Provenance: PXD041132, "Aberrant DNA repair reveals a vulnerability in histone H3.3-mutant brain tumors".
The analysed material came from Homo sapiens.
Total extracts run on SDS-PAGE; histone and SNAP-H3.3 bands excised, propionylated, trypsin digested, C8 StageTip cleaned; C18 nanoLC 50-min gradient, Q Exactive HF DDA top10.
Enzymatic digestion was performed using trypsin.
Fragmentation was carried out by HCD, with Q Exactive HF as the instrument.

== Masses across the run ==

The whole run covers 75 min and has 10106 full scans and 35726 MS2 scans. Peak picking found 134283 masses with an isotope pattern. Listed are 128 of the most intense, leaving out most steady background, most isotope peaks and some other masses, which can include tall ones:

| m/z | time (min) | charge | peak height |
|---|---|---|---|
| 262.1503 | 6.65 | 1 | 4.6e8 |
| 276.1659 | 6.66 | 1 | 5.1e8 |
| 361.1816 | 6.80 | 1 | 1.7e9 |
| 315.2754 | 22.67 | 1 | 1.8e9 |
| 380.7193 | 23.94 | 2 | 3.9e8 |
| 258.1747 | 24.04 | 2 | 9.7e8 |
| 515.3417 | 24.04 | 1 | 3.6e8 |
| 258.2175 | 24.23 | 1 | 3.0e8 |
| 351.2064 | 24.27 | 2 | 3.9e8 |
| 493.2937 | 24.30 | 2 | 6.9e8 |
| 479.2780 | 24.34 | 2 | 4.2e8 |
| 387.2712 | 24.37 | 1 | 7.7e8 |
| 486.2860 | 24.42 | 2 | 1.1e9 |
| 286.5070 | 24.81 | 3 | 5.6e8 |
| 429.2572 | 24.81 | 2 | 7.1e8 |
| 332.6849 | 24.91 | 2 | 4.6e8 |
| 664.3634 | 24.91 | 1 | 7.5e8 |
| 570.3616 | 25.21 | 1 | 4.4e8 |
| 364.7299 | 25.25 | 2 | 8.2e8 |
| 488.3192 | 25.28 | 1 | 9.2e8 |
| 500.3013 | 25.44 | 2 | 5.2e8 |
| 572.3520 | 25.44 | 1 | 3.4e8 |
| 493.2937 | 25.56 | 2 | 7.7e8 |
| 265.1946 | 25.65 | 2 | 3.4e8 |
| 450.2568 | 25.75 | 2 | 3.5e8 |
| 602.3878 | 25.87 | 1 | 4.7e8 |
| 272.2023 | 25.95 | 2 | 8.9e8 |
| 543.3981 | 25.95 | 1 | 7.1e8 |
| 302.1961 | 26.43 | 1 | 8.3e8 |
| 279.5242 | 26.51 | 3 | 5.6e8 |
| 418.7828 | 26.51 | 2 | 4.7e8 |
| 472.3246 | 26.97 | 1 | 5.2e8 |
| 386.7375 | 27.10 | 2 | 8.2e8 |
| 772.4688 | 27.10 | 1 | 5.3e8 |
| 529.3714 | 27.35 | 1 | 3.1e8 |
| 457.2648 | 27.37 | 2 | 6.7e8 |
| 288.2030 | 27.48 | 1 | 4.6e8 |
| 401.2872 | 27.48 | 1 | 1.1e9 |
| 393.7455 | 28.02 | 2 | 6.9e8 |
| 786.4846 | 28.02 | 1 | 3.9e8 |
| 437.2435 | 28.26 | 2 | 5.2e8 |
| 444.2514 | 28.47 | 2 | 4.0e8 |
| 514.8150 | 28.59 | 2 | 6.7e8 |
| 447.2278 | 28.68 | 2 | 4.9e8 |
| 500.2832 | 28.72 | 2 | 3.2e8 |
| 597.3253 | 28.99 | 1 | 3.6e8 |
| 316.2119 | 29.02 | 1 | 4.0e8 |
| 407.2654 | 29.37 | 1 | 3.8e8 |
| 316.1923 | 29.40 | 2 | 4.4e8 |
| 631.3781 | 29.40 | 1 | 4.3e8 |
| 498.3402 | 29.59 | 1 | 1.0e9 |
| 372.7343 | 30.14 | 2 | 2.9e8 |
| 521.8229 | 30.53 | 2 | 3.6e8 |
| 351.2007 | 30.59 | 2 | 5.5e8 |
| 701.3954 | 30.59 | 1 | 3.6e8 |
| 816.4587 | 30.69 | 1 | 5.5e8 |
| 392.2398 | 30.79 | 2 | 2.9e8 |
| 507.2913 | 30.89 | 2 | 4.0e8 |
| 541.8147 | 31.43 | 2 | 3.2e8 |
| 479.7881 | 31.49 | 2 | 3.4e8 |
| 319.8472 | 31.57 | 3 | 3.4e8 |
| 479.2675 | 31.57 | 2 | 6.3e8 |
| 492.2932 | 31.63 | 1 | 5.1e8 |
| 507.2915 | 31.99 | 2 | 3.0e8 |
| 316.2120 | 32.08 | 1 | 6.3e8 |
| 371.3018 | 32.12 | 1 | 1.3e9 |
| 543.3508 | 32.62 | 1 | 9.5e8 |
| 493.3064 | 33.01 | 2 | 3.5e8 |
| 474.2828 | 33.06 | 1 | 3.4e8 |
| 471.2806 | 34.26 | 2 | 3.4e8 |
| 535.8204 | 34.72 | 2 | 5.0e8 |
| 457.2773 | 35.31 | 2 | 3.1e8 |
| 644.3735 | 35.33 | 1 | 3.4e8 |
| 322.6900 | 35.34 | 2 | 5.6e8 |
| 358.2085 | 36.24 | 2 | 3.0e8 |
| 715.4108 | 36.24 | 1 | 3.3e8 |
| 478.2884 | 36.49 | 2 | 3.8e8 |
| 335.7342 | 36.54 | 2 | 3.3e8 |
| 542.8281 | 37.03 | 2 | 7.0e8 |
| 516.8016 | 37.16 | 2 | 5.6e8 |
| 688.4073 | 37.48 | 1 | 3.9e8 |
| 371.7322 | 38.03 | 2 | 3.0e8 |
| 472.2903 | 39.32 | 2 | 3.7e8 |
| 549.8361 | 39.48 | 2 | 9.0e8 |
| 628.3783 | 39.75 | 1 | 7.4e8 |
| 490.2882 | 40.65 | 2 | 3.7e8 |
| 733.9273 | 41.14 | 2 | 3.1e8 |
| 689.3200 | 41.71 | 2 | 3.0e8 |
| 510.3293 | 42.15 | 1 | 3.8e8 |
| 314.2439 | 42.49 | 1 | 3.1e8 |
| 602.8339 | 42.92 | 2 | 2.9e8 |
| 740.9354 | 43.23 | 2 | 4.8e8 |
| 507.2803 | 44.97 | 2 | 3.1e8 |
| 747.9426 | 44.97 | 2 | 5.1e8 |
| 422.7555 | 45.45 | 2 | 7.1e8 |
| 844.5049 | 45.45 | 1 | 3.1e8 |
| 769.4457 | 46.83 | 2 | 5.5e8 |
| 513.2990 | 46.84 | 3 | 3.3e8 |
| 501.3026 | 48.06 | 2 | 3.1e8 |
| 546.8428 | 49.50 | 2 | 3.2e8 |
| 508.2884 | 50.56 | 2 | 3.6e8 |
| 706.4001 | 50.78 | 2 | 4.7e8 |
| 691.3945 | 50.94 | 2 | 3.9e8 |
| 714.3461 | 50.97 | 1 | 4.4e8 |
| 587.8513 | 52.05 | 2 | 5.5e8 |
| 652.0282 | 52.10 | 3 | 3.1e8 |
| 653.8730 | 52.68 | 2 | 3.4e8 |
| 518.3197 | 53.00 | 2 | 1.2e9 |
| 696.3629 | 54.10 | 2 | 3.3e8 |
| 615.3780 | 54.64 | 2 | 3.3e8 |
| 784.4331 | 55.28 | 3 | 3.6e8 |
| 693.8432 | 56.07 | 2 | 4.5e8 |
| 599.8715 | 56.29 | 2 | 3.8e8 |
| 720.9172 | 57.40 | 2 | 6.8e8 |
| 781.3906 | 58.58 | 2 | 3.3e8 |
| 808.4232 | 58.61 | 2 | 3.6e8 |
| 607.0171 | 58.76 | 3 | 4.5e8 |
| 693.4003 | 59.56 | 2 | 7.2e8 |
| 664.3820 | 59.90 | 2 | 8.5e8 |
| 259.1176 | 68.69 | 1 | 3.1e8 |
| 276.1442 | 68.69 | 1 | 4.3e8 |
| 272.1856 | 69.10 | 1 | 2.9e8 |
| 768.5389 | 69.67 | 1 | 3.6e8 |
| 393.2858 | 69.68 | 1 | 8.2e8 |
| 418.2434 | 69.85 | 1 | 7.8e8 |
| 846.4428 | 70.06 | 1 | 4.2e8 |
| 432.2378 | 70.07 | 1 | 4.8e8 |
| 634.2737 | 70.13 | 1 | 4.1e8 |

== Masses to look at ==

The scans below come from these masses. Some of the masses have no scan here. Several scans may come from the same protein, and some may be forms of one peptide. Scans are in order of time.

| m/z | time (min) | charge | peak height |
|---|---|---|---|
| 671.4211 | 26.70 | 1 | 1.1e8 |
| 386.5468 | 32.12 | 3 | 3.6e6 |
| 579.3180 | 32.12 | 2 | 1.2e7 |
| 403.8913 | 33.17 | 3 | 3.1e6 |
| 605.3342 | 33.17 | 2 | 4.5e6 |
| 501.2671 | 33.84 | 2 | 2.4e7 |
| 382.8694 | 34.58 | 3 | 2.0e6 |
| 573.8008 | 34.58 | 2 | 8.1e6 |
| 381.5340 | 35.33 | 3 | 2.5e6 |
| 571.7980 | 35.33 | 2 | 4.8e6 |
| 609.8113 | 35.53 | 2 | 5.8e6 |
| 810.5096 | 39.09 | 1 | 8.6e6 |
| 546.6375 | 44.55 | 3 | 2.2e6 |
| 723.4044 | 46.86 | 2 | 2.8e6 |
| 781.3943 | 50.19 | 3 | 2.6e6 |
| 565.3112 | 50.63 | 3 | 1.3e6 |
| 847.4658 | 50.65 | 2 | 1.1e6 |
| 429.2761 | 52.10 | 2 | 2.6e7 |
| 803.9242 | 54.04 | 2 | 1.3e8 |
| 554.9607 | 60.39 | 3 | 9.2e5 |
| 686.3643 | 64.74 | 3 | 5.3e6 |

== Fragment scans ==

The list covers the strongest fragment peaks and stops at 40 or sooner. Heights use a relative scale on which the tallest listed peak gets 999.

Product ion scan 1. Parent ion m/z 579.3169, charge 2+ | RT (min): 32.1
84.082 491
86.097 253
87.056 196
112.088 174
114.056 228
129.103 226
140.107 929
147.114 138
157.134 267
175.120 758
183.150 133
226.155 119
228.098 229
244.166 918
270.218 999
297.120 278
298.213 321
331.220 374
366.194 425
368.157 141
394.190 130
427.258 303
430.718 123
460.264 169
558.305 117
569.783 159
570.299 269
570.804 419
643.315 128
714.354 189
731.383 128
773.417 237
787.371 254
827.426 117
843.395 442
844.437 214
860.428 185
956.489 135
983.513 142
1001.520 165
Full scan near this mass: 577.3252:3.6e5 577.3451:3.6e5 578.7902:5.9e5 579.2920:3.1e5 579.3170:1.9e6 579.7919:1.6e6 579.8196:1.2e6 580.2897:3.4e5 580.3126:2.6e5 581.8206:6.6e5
Peak identities:
- y1, 175.120
- y2, 331.220
- y3, 460.264
- y6, 731.383
- y6^2+, 366.194
- y7, 860.428
- y7^2+, 430.718
- b2, 298.213
- b3, 427.258
- b7, 827.426
- b8, 983.513
- y5-NH3, 643.315
- y6-NH3, 714.354
- y7-NH3, 843.395
- y8-NH3, 956.489
- a1, 157.134
- a2, 270.218
- parent-NH3^2+, 570.804
- immonium L/I, 86.097
- immonium R-NH3, 112.088
Rank 1: K(prop)LEAAEERR - 85%

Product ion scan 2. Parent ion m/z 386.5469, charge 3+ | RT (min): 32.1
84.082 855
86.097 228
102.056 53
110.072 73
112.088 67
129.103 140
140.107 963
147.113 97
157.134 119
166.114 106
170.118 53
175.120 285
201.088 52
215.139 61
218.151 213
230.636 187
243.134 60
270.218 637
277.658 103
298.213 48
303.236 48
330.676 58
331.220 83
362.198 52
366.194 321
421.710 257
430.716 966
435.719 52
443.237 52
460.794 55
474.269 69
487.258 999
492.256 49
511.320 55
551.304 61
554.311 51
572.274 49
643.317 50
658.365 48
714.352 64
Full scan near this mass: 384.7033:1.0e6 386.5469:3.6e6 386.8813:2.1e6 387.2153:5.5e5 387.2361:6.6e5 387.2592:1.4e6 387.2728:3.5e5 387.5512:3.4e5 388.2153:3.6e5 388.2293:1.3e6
The same neutral mass as scan 1, at another charge and at about the same time. Shared peaks include that scan's b2, y1, y2, y6^2+ and y7^2+.
Peak identities:
- y1, 175.120
- y2, 331.220
- y2^2+, 166.114
- y3^2+, 230.636
- y5^2+, 330.676
- y6^2+, 366.194
- y7^2+, 430.716
- y8^2+, 487.258
- b2, 298.213
- y3-NH3, 443.237
- y5-NH3, 643.317
- y6-NH3, 714.352
- y7-H2O^2+, 421.710
- a1, 157.134
- a2, 270.218
- internal EA, 201.088
- internal LE-CO, 215.139
- internal LE, 243.134
- immonium L/I, 86.097
- immonium E, 102.056
- immonium R-NH3, 112.088
Rank 1: K(prop)LEAAEERR - 85%

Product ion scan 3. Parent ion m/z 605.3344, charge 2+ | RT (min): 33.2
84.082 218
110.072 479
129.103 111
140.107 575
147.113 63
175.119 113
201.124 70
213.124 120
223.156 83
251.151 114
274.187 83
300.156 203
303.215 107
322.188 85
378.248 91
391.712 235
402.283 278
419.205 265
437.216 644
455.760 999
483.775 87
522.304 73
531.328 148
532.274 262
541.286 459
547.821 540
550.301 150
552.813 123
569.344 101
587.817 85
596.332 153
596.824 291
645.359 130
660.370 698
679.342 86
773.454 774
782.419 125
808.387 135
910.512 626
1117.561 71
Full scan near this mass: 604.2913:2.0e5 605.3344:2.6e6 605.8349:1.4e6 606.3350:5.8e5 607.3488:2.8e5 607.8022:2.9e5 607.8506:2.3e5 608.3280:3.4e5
Peak identities:
- y1, 147.113
- y2, 303.215
- y3, 402.283
- y4, 531.328
- y5, 660.370
- y6, 773.454
- y7, 910.512
- y7^2+, 455.760
- y8^2+, 547.821
- b2, 300.156
- b3, 437.216
- b4, 550.301
- b5, 679.342
- b6, 808.387
- y1-H2O, 129.103
- b3-H2O, 419.205
- a4, 522.304
- parent-H2O^2+, 596.332
- parent-NH3^2+, 596.824
- internal HI-CO, 223.156
- internal HI, 251.151
- internal K(prop)H, 322.188
- immonium K-NH3, 84.082
- immonium H, 110.072
Rank 1: DK(prop)HIEEVRK - 90%

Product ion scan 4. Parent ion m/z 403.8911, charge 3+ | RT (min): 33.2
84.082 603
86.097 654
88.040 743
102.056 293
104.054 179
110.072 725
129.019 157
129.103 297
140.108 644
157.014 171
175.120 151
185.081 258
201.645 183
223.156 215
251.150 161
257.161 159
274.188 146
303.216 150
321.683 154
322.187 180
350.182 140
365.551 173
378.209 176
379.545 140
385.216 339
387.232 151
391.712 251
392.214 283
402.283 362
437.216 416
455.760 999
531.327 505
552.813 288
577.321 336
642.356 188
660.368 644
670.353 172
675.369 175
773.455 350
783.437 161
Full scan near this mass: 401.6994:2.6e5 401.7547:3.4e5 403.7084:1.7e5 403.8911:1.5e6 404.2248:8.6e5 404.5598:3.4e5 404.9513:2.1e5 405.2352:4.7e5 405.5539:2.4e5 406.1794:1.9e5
Same neutral mass as scan 3, at another charge and at about the same time. Recurring here: that scan's b3, y2, y3, y4, y5, y6 and y7^2+.
Peak identities:
- y2, 303.216
- y3, 402.283
- y3^2+, 201.645
- y4, 531.327
- y5, 660.368
- y6, 773.455
- y6^2+, 387.232
- y7^2+, 455.760
- y8^3+, 365.551
- b3, 437.216
- y1-H2O, 129.103
- y4-H2O^2+, 257.161
- y5-H2O, 642.356
- y5-H2O^2+, 321.683
- a1, 88.040
- internal HI-CO, 223.156
- internal HI, 251.150
- internal K(prop)H, 322.187
- immonium K-NH3, 84.082
- immonium L/I, 86.097
- immonium E, 102.056
- immonium H, 110.072
Rank 1: DK(prop)HIEEVRK - 90%

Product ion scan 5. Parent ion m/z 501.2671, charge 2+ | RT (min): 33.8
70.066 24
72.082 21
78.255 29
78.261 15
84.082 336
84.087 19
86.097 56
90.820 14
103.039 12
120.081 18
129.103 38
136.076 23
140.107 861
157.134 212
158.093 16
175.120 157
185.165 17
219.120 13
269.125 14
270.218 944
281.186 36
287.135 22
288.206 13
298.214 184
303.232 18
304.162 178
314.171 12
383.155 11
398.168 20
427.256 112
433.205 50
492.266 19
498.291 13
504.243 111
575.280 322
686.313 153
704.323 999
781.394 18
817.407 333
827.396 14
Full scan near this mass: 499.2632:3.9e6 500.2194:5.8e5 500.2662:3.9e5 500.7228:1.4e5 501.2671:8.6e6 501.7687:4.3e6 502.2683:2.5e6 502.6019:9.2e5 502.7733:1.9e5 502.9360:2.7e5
Against scan 1, this peptide measures about 156.10 Da lighter. Shared peaks include scan 1's b2, b3 and y1. Moved by the same mass: scan 1's y3 to 304.162 (y2 here), y6 to 575.280 (y5 here), y7 to 704.323 (y6 here).
Peak identities:
- y1, 175.120
- y2, 304.162
- y3, 433.205
- y4, 504.243
- y5, 575.280
- y6, 704.323
- y7, 817.407
- b2, 298.214
- b3, 427.256
- b4, 498.291
- y1-NH3, 158.093
- y2-NH3, 287.135
- y6-H2O, 686.313
- b2-NH3, 281.186
- a1, 157.134
- a2, 270.218
- parent-H2O^2+, 492.266
- internal LEA, 314.171
- immonium L/I, 86.097
Rank 1: K(prop)LEAAEER - 85%

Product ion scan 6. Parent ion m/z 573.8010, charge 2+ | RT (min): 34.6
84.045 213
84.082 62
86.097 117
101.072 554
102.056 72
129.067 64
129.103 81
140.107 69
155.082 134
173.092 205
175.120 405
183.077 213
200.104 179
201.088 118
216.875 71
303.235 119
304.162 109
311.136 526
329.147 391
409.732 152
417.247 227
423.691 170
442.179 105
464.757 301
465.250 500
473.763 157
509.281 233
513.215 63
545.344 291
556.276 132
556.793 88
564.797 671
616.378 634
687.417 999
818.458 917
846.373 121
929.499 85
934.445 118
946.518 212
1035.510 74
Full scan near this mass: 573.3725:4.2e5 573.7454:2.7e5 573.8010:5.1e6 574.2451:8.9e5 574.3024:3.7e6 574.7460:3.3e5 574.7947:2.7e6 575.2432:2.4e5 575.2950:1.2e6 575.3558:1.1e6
Peak identities:
- y1, 175.120
- y2, 304.162
- y3, 417.247
- y4, 545.344
- y5, 616.378
- y6, 687.417
- y7, 818.458
- y7^2+, 409.732
- y8, 946.518
- y8^2+, 473.763
- y9^2+, 509.281
- b2, 201.088
- b3, 329.147
- y8-NH3, 929.499
- y8-H2O^2+, 464.757
- y8-NH3^2+, 465.250
- b2-H2O, 183.077
- b3-H2O, 311.136
- b4-H2O, 442.179
- b5-H2O, 513.215
- a1, 102.056
- a2, 173.092
- parent-H2O^2+, 564.797
- internal AQ, 200.104
- immonium E-H2O, 84.045
- immonium K-NH3, 84.082
- immonium L/I, 86.097
- immonium Q, 101.072
Rank 1: EAQMAAKLER - 99%

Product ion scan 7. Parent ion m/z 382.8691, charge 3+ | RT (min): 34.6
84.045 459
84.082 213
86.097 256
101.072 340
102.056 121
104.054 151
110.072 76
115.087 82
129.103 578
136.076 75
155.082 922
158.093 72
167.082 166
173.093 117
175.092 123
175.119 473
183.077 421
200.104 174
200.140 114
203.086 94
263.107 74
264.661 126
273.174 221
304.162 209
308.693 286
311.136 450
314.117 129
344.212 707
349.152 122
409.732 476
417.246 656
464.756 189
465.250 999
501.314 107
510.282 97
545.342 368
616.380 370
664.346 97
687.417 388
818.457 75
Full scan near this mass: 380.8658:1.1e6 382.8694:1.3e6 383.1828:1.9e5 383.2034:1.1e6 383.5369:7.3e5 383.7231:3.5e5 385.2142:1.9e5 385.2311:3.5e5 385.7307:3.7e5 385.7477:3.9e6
The same neutral mass as scan 6, at another charge and at about the same time. The peaks in common include that scan's y1, y2, y3, y4, y5, y6, y7 and y7^2+.
Peak identities:
- y1, 175.119
- y2, 304.162
- y3, 417.246
- y4, 545.342
- y4^2+, 273.174
- y5, 616.380
- y5^2+, 308.693
- y6, 687.417
- y6^2+, 344.212
- y7, 818.457
- y7^2+, 409.732
- y1-NH3, 158.093
- y4-NH3^2+, 264.661
- y8-H2O^2+, 464.756
- y8-NH3^2+, 465.250
- b2-H2O, 183.077
- b3-H2O, 311.136
- a1, 102.056
- a2, 173.093
- internal MA-CO, 175.092
- internal AQ, 200.104
- internal AK, 200.140
- internal MA, 203.086
- immonium E-H2O, 84.045
- immonium K-NH3, 84.082
- immonium L/I, 86.097
- immonium Q, 101.072
- immonium M, 104.054
Rank 1: EAQMAAKLER - 99%

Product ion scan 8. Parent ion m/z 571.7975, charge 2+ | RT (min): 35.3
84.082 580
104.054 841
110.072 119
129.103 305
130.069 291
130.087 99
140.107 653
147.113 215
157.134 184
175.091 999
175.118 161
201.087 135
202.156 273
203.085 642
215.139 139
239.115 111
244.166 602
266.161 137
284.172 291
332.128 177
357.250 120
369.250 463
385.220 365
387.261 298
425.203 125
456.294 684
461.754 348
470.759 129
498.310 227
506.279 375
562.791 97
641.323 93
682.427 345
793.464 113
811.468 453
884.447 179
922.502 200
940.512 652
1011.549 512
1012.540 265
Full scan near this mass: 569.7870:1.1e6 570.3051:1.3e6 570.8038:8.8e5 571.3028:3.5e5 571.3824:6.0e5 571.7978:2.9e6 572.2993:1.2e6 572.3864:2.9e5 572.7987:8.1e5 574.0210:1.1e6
Peak identities:
- y1, 147.113
- y2, 284.172
- y3, 385.220
- y4, 498.310
- y5, 682.427
- y6, 811.468
- y7, 940.512
- y7^2+, 470.759
- y8, 1011.549
- y8^2+, 506.279
- b2, 203.085
- b3, 332.128
- y1-H2O, 129.103
- y1-NH3, 130.087
- y2-H2O, 266.161
- y6-H2O, 793.464
- y7-H2O, 922.502
- y7-H2O^2+, 461.754
- a2, 175.091
- parent-H2O^2+, 562.791
- internal AE, 201.087
- internal LT, 215.139
- internal TH, 239.115
- immonium K-NH3, 84.082
- immonium M, 104.054
- immonium H, 110.072
Rank 1: MAEEK(prop)LTHK - 90%

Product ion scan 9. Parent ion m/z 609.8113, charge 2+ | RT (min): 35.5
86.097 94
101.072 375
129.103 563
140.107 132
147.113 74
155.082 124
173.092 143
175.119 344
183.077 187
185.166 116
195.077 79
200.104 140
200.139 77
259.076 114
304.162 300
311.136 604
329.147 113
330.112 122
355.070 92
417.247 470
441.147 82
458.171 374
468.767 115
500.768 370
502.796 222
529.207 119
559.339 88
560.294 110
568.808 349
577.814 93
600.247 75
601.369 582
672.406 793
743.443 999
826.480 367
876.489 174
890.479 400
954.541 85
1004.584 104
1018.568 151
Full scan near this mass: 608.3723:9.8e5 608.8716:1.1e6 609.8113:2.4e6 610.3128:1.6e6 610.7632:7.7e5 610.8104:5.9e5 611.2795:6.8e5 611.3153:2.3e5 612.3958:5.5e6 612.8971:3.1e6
Relative to scan 6, the neutral mass is about 72.02 Da heavier. Recurring here: that scan's b3, y1, y2 and y3. Moved by the same mass: that scan's y7 to 890.479.
Peak identities:
- y1, 175.119
- y2, 304.162
- y3, 417.247
- y4, 601.369
- y5, 672.406
- y6, 743.443
- y7, 890.479
- b3, 329.147
- y7-CH4SO, 826.480
- y8-CH4SO, 954.541
- y8-H2O^2+, 500.768
- b2-H2O, 183.077
- b3-H2O, 311.136
- b4-H2O, 458.171
- b5-H2O, 529.207
- b6-H2O, 600.247
- a2, 173.092
- parent-CH4SO^2+, 577.814
- internal AQ, 200.104
- immonium L/I, 86.097
- immonium Q, 101.072
Rank 1: EAQM(ox)AAK(prop)LER - 90%

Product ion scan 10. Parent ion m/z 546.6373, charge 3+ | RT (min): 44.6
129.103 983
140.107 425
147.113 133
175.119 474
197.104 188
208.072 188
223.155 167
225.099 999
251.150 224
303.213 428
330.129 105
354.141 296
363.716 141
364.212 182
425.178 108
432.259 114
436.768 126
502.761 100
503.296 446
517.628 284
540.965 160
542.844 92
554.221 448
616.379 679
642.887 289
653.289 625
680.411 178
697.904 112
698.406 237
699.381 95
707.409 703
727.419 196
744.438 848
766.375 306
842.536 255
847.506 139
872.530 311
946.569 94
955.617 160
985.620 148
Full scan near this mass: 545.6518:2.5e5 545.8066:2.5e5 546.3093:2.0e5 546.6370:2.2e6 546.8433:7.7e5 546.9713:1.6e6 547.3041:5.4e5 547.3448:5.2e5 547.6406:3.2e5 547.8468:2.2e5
Peak identities:
- y1, 175.119
- y2, 303.213
- y3, 432.259
- y4, 503.296
- y5, 616.379
- y6, 744.438
- y7, 872.530
- y7^2+, 436.768
- y8, 985.620
- y9^2+, 542.844
- y11^2+, 642.887
- y12^2+, 707.409
- y13^3+, 517.628
- b2, 225.099
- b3, 354.141
- b4, 425.178
- b5, 554.221
- b6, 653.289
- b7, 766.375
- y6-NH3, 727.419
- y6-H2O^2+, 363.716
- y6-NH3^2+, 364.212
- y12-H2O^2+, 698.406
- b9-H2O^2+, 502.761
- a2, 197.104
- parent-NH3^3+, 540.965
- internal EAE, 330.129
Rank 1: SHEAEVLKQLAEKR - 99%

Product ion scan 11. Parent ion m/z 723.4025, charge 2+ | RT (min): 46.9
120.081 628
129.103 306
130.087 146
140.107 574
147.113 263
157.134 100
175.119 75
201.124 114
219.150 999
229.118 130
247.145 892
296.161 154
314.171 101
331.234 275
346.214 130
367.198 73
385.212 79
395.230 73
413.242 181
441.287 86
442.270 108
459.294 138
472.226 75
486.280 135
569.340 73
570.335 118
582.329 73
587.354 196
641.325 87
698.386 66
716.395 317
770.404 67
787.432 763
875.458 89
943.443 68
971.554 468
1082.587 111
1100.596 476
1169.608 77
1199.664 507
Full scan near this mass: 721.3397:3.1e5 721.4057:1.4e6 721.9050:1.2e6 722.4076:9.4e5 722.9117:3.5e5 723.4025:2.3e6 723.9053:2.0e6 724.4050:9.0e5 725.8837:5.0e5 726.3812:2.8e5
Peak identities:
- y1, 147.113
- y2, 331.234
- y3, 459.294
- y4, 587.354
- y5, 716.395
- y6, 787.432
- y7, 971.554
- y7^2+, 486.280
- y8, 1100.596
- y9, 1199.664
- b2, 247.145
- b3, 346.214
- y1-H2O, 129.103
- y1-NH3, 130.087
- y3-NH3, 442.270
- y4-H2O, 569.340
- y5-H2O, 698.386
- y6-NH3, 770.404
- y6-H2O^2+, 385.212
- y8-H2O, 1082.587
- a2, 219.150
- internal VE-CO, 201.124
- internal VE, 229.118
- internal EK(prop)-H2O, 296.161
- internal EK(prop), 314.171
- internal VEK(prop)-H2O, 395.230
- internal VEK(prop), 413.242
- immonium F, 120.081
Rank 1: FVVEK(prop)AEQQK(prop)K - 90%

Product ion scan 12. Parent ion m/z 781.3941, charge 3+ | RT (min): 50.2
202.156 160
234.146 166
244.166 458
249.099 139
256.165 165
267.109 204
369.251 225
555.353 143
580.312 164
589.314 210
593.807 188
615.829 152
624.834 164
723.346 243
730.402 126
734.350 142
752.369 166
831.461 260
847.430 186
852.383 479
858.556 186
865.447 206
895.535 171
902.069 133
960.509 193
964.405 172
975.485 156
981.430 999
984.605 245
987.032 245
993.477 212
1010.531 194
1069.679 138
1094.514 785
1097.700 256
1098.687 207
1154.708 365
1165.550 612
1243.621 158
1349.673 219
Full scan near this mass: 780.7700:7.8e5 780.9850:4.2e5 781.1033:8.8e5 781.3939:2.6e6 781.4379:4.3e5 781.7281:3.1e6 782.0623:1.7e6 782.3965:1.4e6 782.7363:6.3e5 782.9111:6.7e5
Peak identities:
- y2, 234.146
- y6, 723.346
- y7, 852.383
- y8, 981.430
- y9, 1094.514
- y10, 1165.550
- y11, 1349.673
- b2, 267.109
- b7, 865.447
- b9^2+, 589.314
- b10^2+, 624.834
- y8-NH3, 964.405
- b2-H2O, 249.099
- b6-H2O, 734.350
- b7-H2O, 847.430
- b8-H2O, 975.485
- b9-H2O^2+, 580.312
- b10-H2O^2+, 615.829
- internal K(prop)A, 256.165
- internal K(prop)AI, 369.251
Rank 1: EHEKEVLQK(prop)AIEENNNFSK - 90%

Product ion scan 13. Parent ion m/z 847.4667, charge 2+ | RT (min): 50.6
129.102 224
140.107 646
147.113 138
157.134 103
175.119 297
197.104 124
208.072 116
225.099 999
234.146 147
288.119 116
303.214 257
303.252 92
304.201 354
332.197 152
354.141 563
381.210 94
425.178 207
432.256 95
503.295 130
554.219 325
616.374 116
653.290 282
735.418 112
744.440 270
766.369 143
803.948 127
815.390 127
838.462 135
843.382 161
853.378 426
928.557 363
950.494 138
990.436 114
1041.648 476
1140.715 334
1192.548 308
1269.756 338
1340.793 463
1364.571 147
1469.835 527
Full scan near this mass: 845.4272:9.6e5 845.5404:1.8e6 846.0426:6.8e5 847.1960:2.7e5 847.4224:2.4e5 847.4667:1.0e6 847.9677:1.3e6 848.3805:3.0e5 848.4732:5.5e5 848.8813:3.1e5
Against scan 10, the neutral mass is about 56.03 Da heavier. Recurring here: scan 10's b6, b7, y1, y2, y3, y4, y5 and y6. Shifted by that mass, divided by the ion's charge: that scan's y7 to 928.557, y8 to 1041.648, y12^2+ to 735.418.
Peak identities:
- y1, 175.119
- y2, 303.214
- y3, 432.256
- y4, 503.295
- y5, 616.374
- y6, 744.440
- y7, 928.557
- y8, 1041.648
- y9, 1140.715
- y10, 1269.756
- y11, 1340.793
- y12, 1469.835
- y12^2+, 735.418
- y13^2+, 803.948
- b2, 225.099
- b3, 354.141
- b4, 425.178
- b5, 554.219
- b6, 653.290
- b7, 766.369
- b8, 950.494
- a2, 197.104
- parent-H2O^2+, 838.462
Rank 1: SHEAEVLK(prop)QLAEKR - 90%

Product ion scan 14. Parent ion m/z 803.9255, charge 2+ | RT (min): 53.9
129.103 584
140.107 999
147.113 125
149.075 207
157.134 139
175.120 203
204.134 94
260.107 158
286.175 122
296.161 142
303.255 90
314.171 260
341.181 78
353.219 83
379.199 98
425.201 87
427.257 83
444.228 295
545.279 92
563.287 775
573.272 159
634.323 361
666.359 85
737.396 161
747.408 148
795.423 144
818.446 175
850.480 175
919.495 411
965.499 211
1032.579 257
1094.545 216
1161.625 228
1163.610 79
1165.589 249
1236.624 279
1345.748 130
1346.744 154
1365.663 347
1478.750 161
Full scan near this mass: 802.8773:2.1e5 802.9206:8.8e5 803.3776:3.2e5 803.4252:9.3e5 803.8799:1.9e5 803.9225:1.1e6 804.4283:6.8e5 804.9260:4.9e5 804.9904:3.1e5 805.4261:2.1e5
Peak identities:
- y1, 175.120
- y5, 666.359
- y6, 737.396
- y7, 850.480
- y8, 965.499
- y9, 1094.545
- y10, 1165.589
- y11, 1236.624
- y12, 1365.663
- y13, 1478.750
- b3-H2O, 353.219
- parent-NH3^2+, 795.423
- internal LEA-H2O, 296.161
- internal LEA, 314.171
Rank 1: KLEAAEDIAYQLSR - 99%

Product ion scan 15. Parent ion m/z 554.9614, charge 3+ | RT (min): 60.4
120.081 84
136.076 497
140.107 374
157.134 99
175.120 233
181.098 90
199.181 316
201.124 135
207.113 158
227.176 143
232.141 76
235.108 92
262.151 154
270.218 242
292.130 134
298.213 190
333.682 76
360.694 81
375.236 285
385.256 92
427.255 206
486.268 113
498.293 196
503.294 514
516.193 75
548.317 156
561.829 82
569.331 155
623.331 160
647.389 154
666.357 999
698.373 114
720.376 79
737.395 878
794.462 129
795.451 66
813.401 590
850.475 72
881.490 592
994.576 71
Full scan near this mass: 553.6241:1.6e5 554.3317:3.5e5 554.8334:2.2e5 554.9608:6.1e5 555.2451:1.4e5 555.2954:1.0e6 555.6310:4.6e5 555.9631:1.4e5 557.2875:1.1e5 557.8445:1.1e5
Against scan 14, the neutral mass is about 56.03 Da heavier. Shared peaks include that scan's y1, y5, y6 and y7.
Peak identities:
- y1, 175.120
- y2, 262.151
- y3, 375.236
- y4, 503.294
- y5, 666.357
- y5^2+, 333.682
- y6, 737.395
- y7, 850.475
- b2, 298.213
- b3, 427.255
- b4, 498.293
- b5, 569.331
- b6, 698.373
- b7, 813.401
- y4-NH3, 486.268
- a1, 157.134
- a2, 270.218
- internal LS, 201.124
- internal AY-CO, 207.113
- internal AY, 235.108
- internal YQ, 292.130
- immonium Y, 136.076
Rank 1: K(prop)LEAAEDIAYQLSR - 70%; (prop)-KLEAAEDIAYQLSR - 15%

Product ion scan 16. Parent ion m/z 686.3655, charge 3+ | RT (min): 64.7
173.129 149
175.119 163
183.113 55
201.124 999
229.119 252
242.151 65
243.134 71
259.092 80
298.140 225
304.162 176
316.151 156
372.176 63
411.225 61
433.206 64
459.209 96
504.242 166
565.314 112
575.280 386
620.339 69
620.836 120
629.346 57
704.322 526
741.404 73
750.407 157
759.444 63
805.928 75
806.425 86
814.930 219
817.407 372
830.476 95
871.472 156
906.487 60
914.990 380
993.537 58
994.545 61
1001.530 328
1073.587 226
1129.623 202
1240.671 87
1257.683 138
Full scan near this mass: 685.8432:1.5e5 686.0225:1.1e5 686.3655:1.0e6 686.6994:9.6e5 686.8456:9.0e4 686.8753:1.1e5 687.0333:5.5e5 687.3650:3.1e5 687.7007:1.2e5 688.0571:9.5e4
Against scan 5, the neutral mass is about 1055.56 Da heavier. The peaks in common include scan 5's y1, y2, y3, y4, y5, y6 and y7.
Peak identities:
- y1, 175.119
- y2, 304.162
- y3, 433.206
- y4, 504.242
- y5, 575.280
- y6, 704.322
- y7, 817.407
- y8, 1001.530
- y9, 1129.623
- y9^2+, 565.314
- y10, 1257.683
- y10^2+, 629.346
- y12^2+, 750.407
- y13^2+, 814.930
- y14^2+, 871.472
- y15^2+, 914.990
- b2, 229.119
- b3, 316.151
- b10, 1240.671
- y10-H2O^2+, 620.339
- y12-H2O^2+, 741.404
- y13-H2O^2+, 805.928
- b3-H2O, 298.140
- b4-H2O, 411.225
- a2, 201.124
- internal IQ, 242.151
- internal LE, 243.134
- internal EE, 259.092
- internal LEE, 372.176
- internal SLEE, 459.209
- y13-H2O^2+ iso1, 806.425
Rank 1: DLSLEEIQKK(prop)LEAAEER - 90%

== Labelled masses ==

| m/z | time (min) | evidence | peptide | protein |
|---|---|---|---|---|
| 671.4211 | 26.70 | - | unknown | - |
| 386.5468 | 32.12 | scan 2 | K(prop)LEAAEERR | STMN1 (or a close relative) |
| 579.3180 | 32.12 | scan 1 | K(prop)LEAAEERR | STMN1 (or a close relative) |
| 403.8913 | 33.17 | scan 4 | DK(prop)HIEEVRK | STMN1 |
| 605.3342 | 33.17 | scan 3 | DK(prop)HIEEVRK | STMN1 |
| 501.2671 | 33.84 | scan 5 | K(prop)LEAAEER | STMN1 (or a close relative) |
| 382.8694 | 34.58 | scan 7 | EAQMAAKLER | STMN1 |
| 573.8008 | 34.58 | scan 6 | EAQMAAKLER | STMN1 |
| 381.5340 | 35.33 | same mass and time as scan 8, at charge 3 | MAEEK(prop)LTHK | STMN1 |
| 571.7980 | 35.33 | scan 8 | MAEEK(prop)LTHK | STMN1 |
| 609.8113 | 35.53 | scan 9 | EAQM(ox)AAK(prop)LER | STMN1 |
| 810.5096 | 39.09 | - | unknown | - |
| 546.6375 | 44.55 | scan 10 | SHEAEVLKQLAEKR | STMN1 |
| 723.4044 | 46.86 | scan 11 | FVVEK(prop)AEQQK(prop)K | PHB1 |
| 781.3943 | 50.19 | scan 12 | EHEKEVLQK(prop)AIEENNNFSK | STMN1 |
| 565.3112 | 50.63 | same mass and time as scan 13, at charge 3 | SHEAEVLK(prop)QLAEKR | STMN1 |
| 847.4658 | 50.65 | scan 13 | SHEAEVLK(prop)QLAEKR | STMN1 |
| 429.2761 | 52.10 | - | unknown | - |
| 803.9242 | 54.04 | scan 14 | KLEAAEDIAYQLSR | PHB1 |
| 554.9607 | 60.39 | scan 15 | K(prop)LEAAEDIAYQLSR (site uncertain) | PHB1 |
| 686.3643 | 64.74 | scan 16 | DLSLEEIQKK(prop)LEAAEER | STMN1 (or a close relative) |

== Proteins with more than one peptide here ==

- Scans 1, 2, 3, 4, 5, 6, 7, 8, 9, 10, 12, 13 and 16: 8 peptides of Stathmin (STMN1, P16949). These scans cover residues 44-61, 63-104, 113-122 and 127-135 of its 149 residues. 3 of the peptides could also come from a close relative.
- Scans 11, 14 and 15: 2 peptides of Prohibitin 1 (PHB1, P35232). These scans cover residues 198-208 and 240-253 of its 272 residues.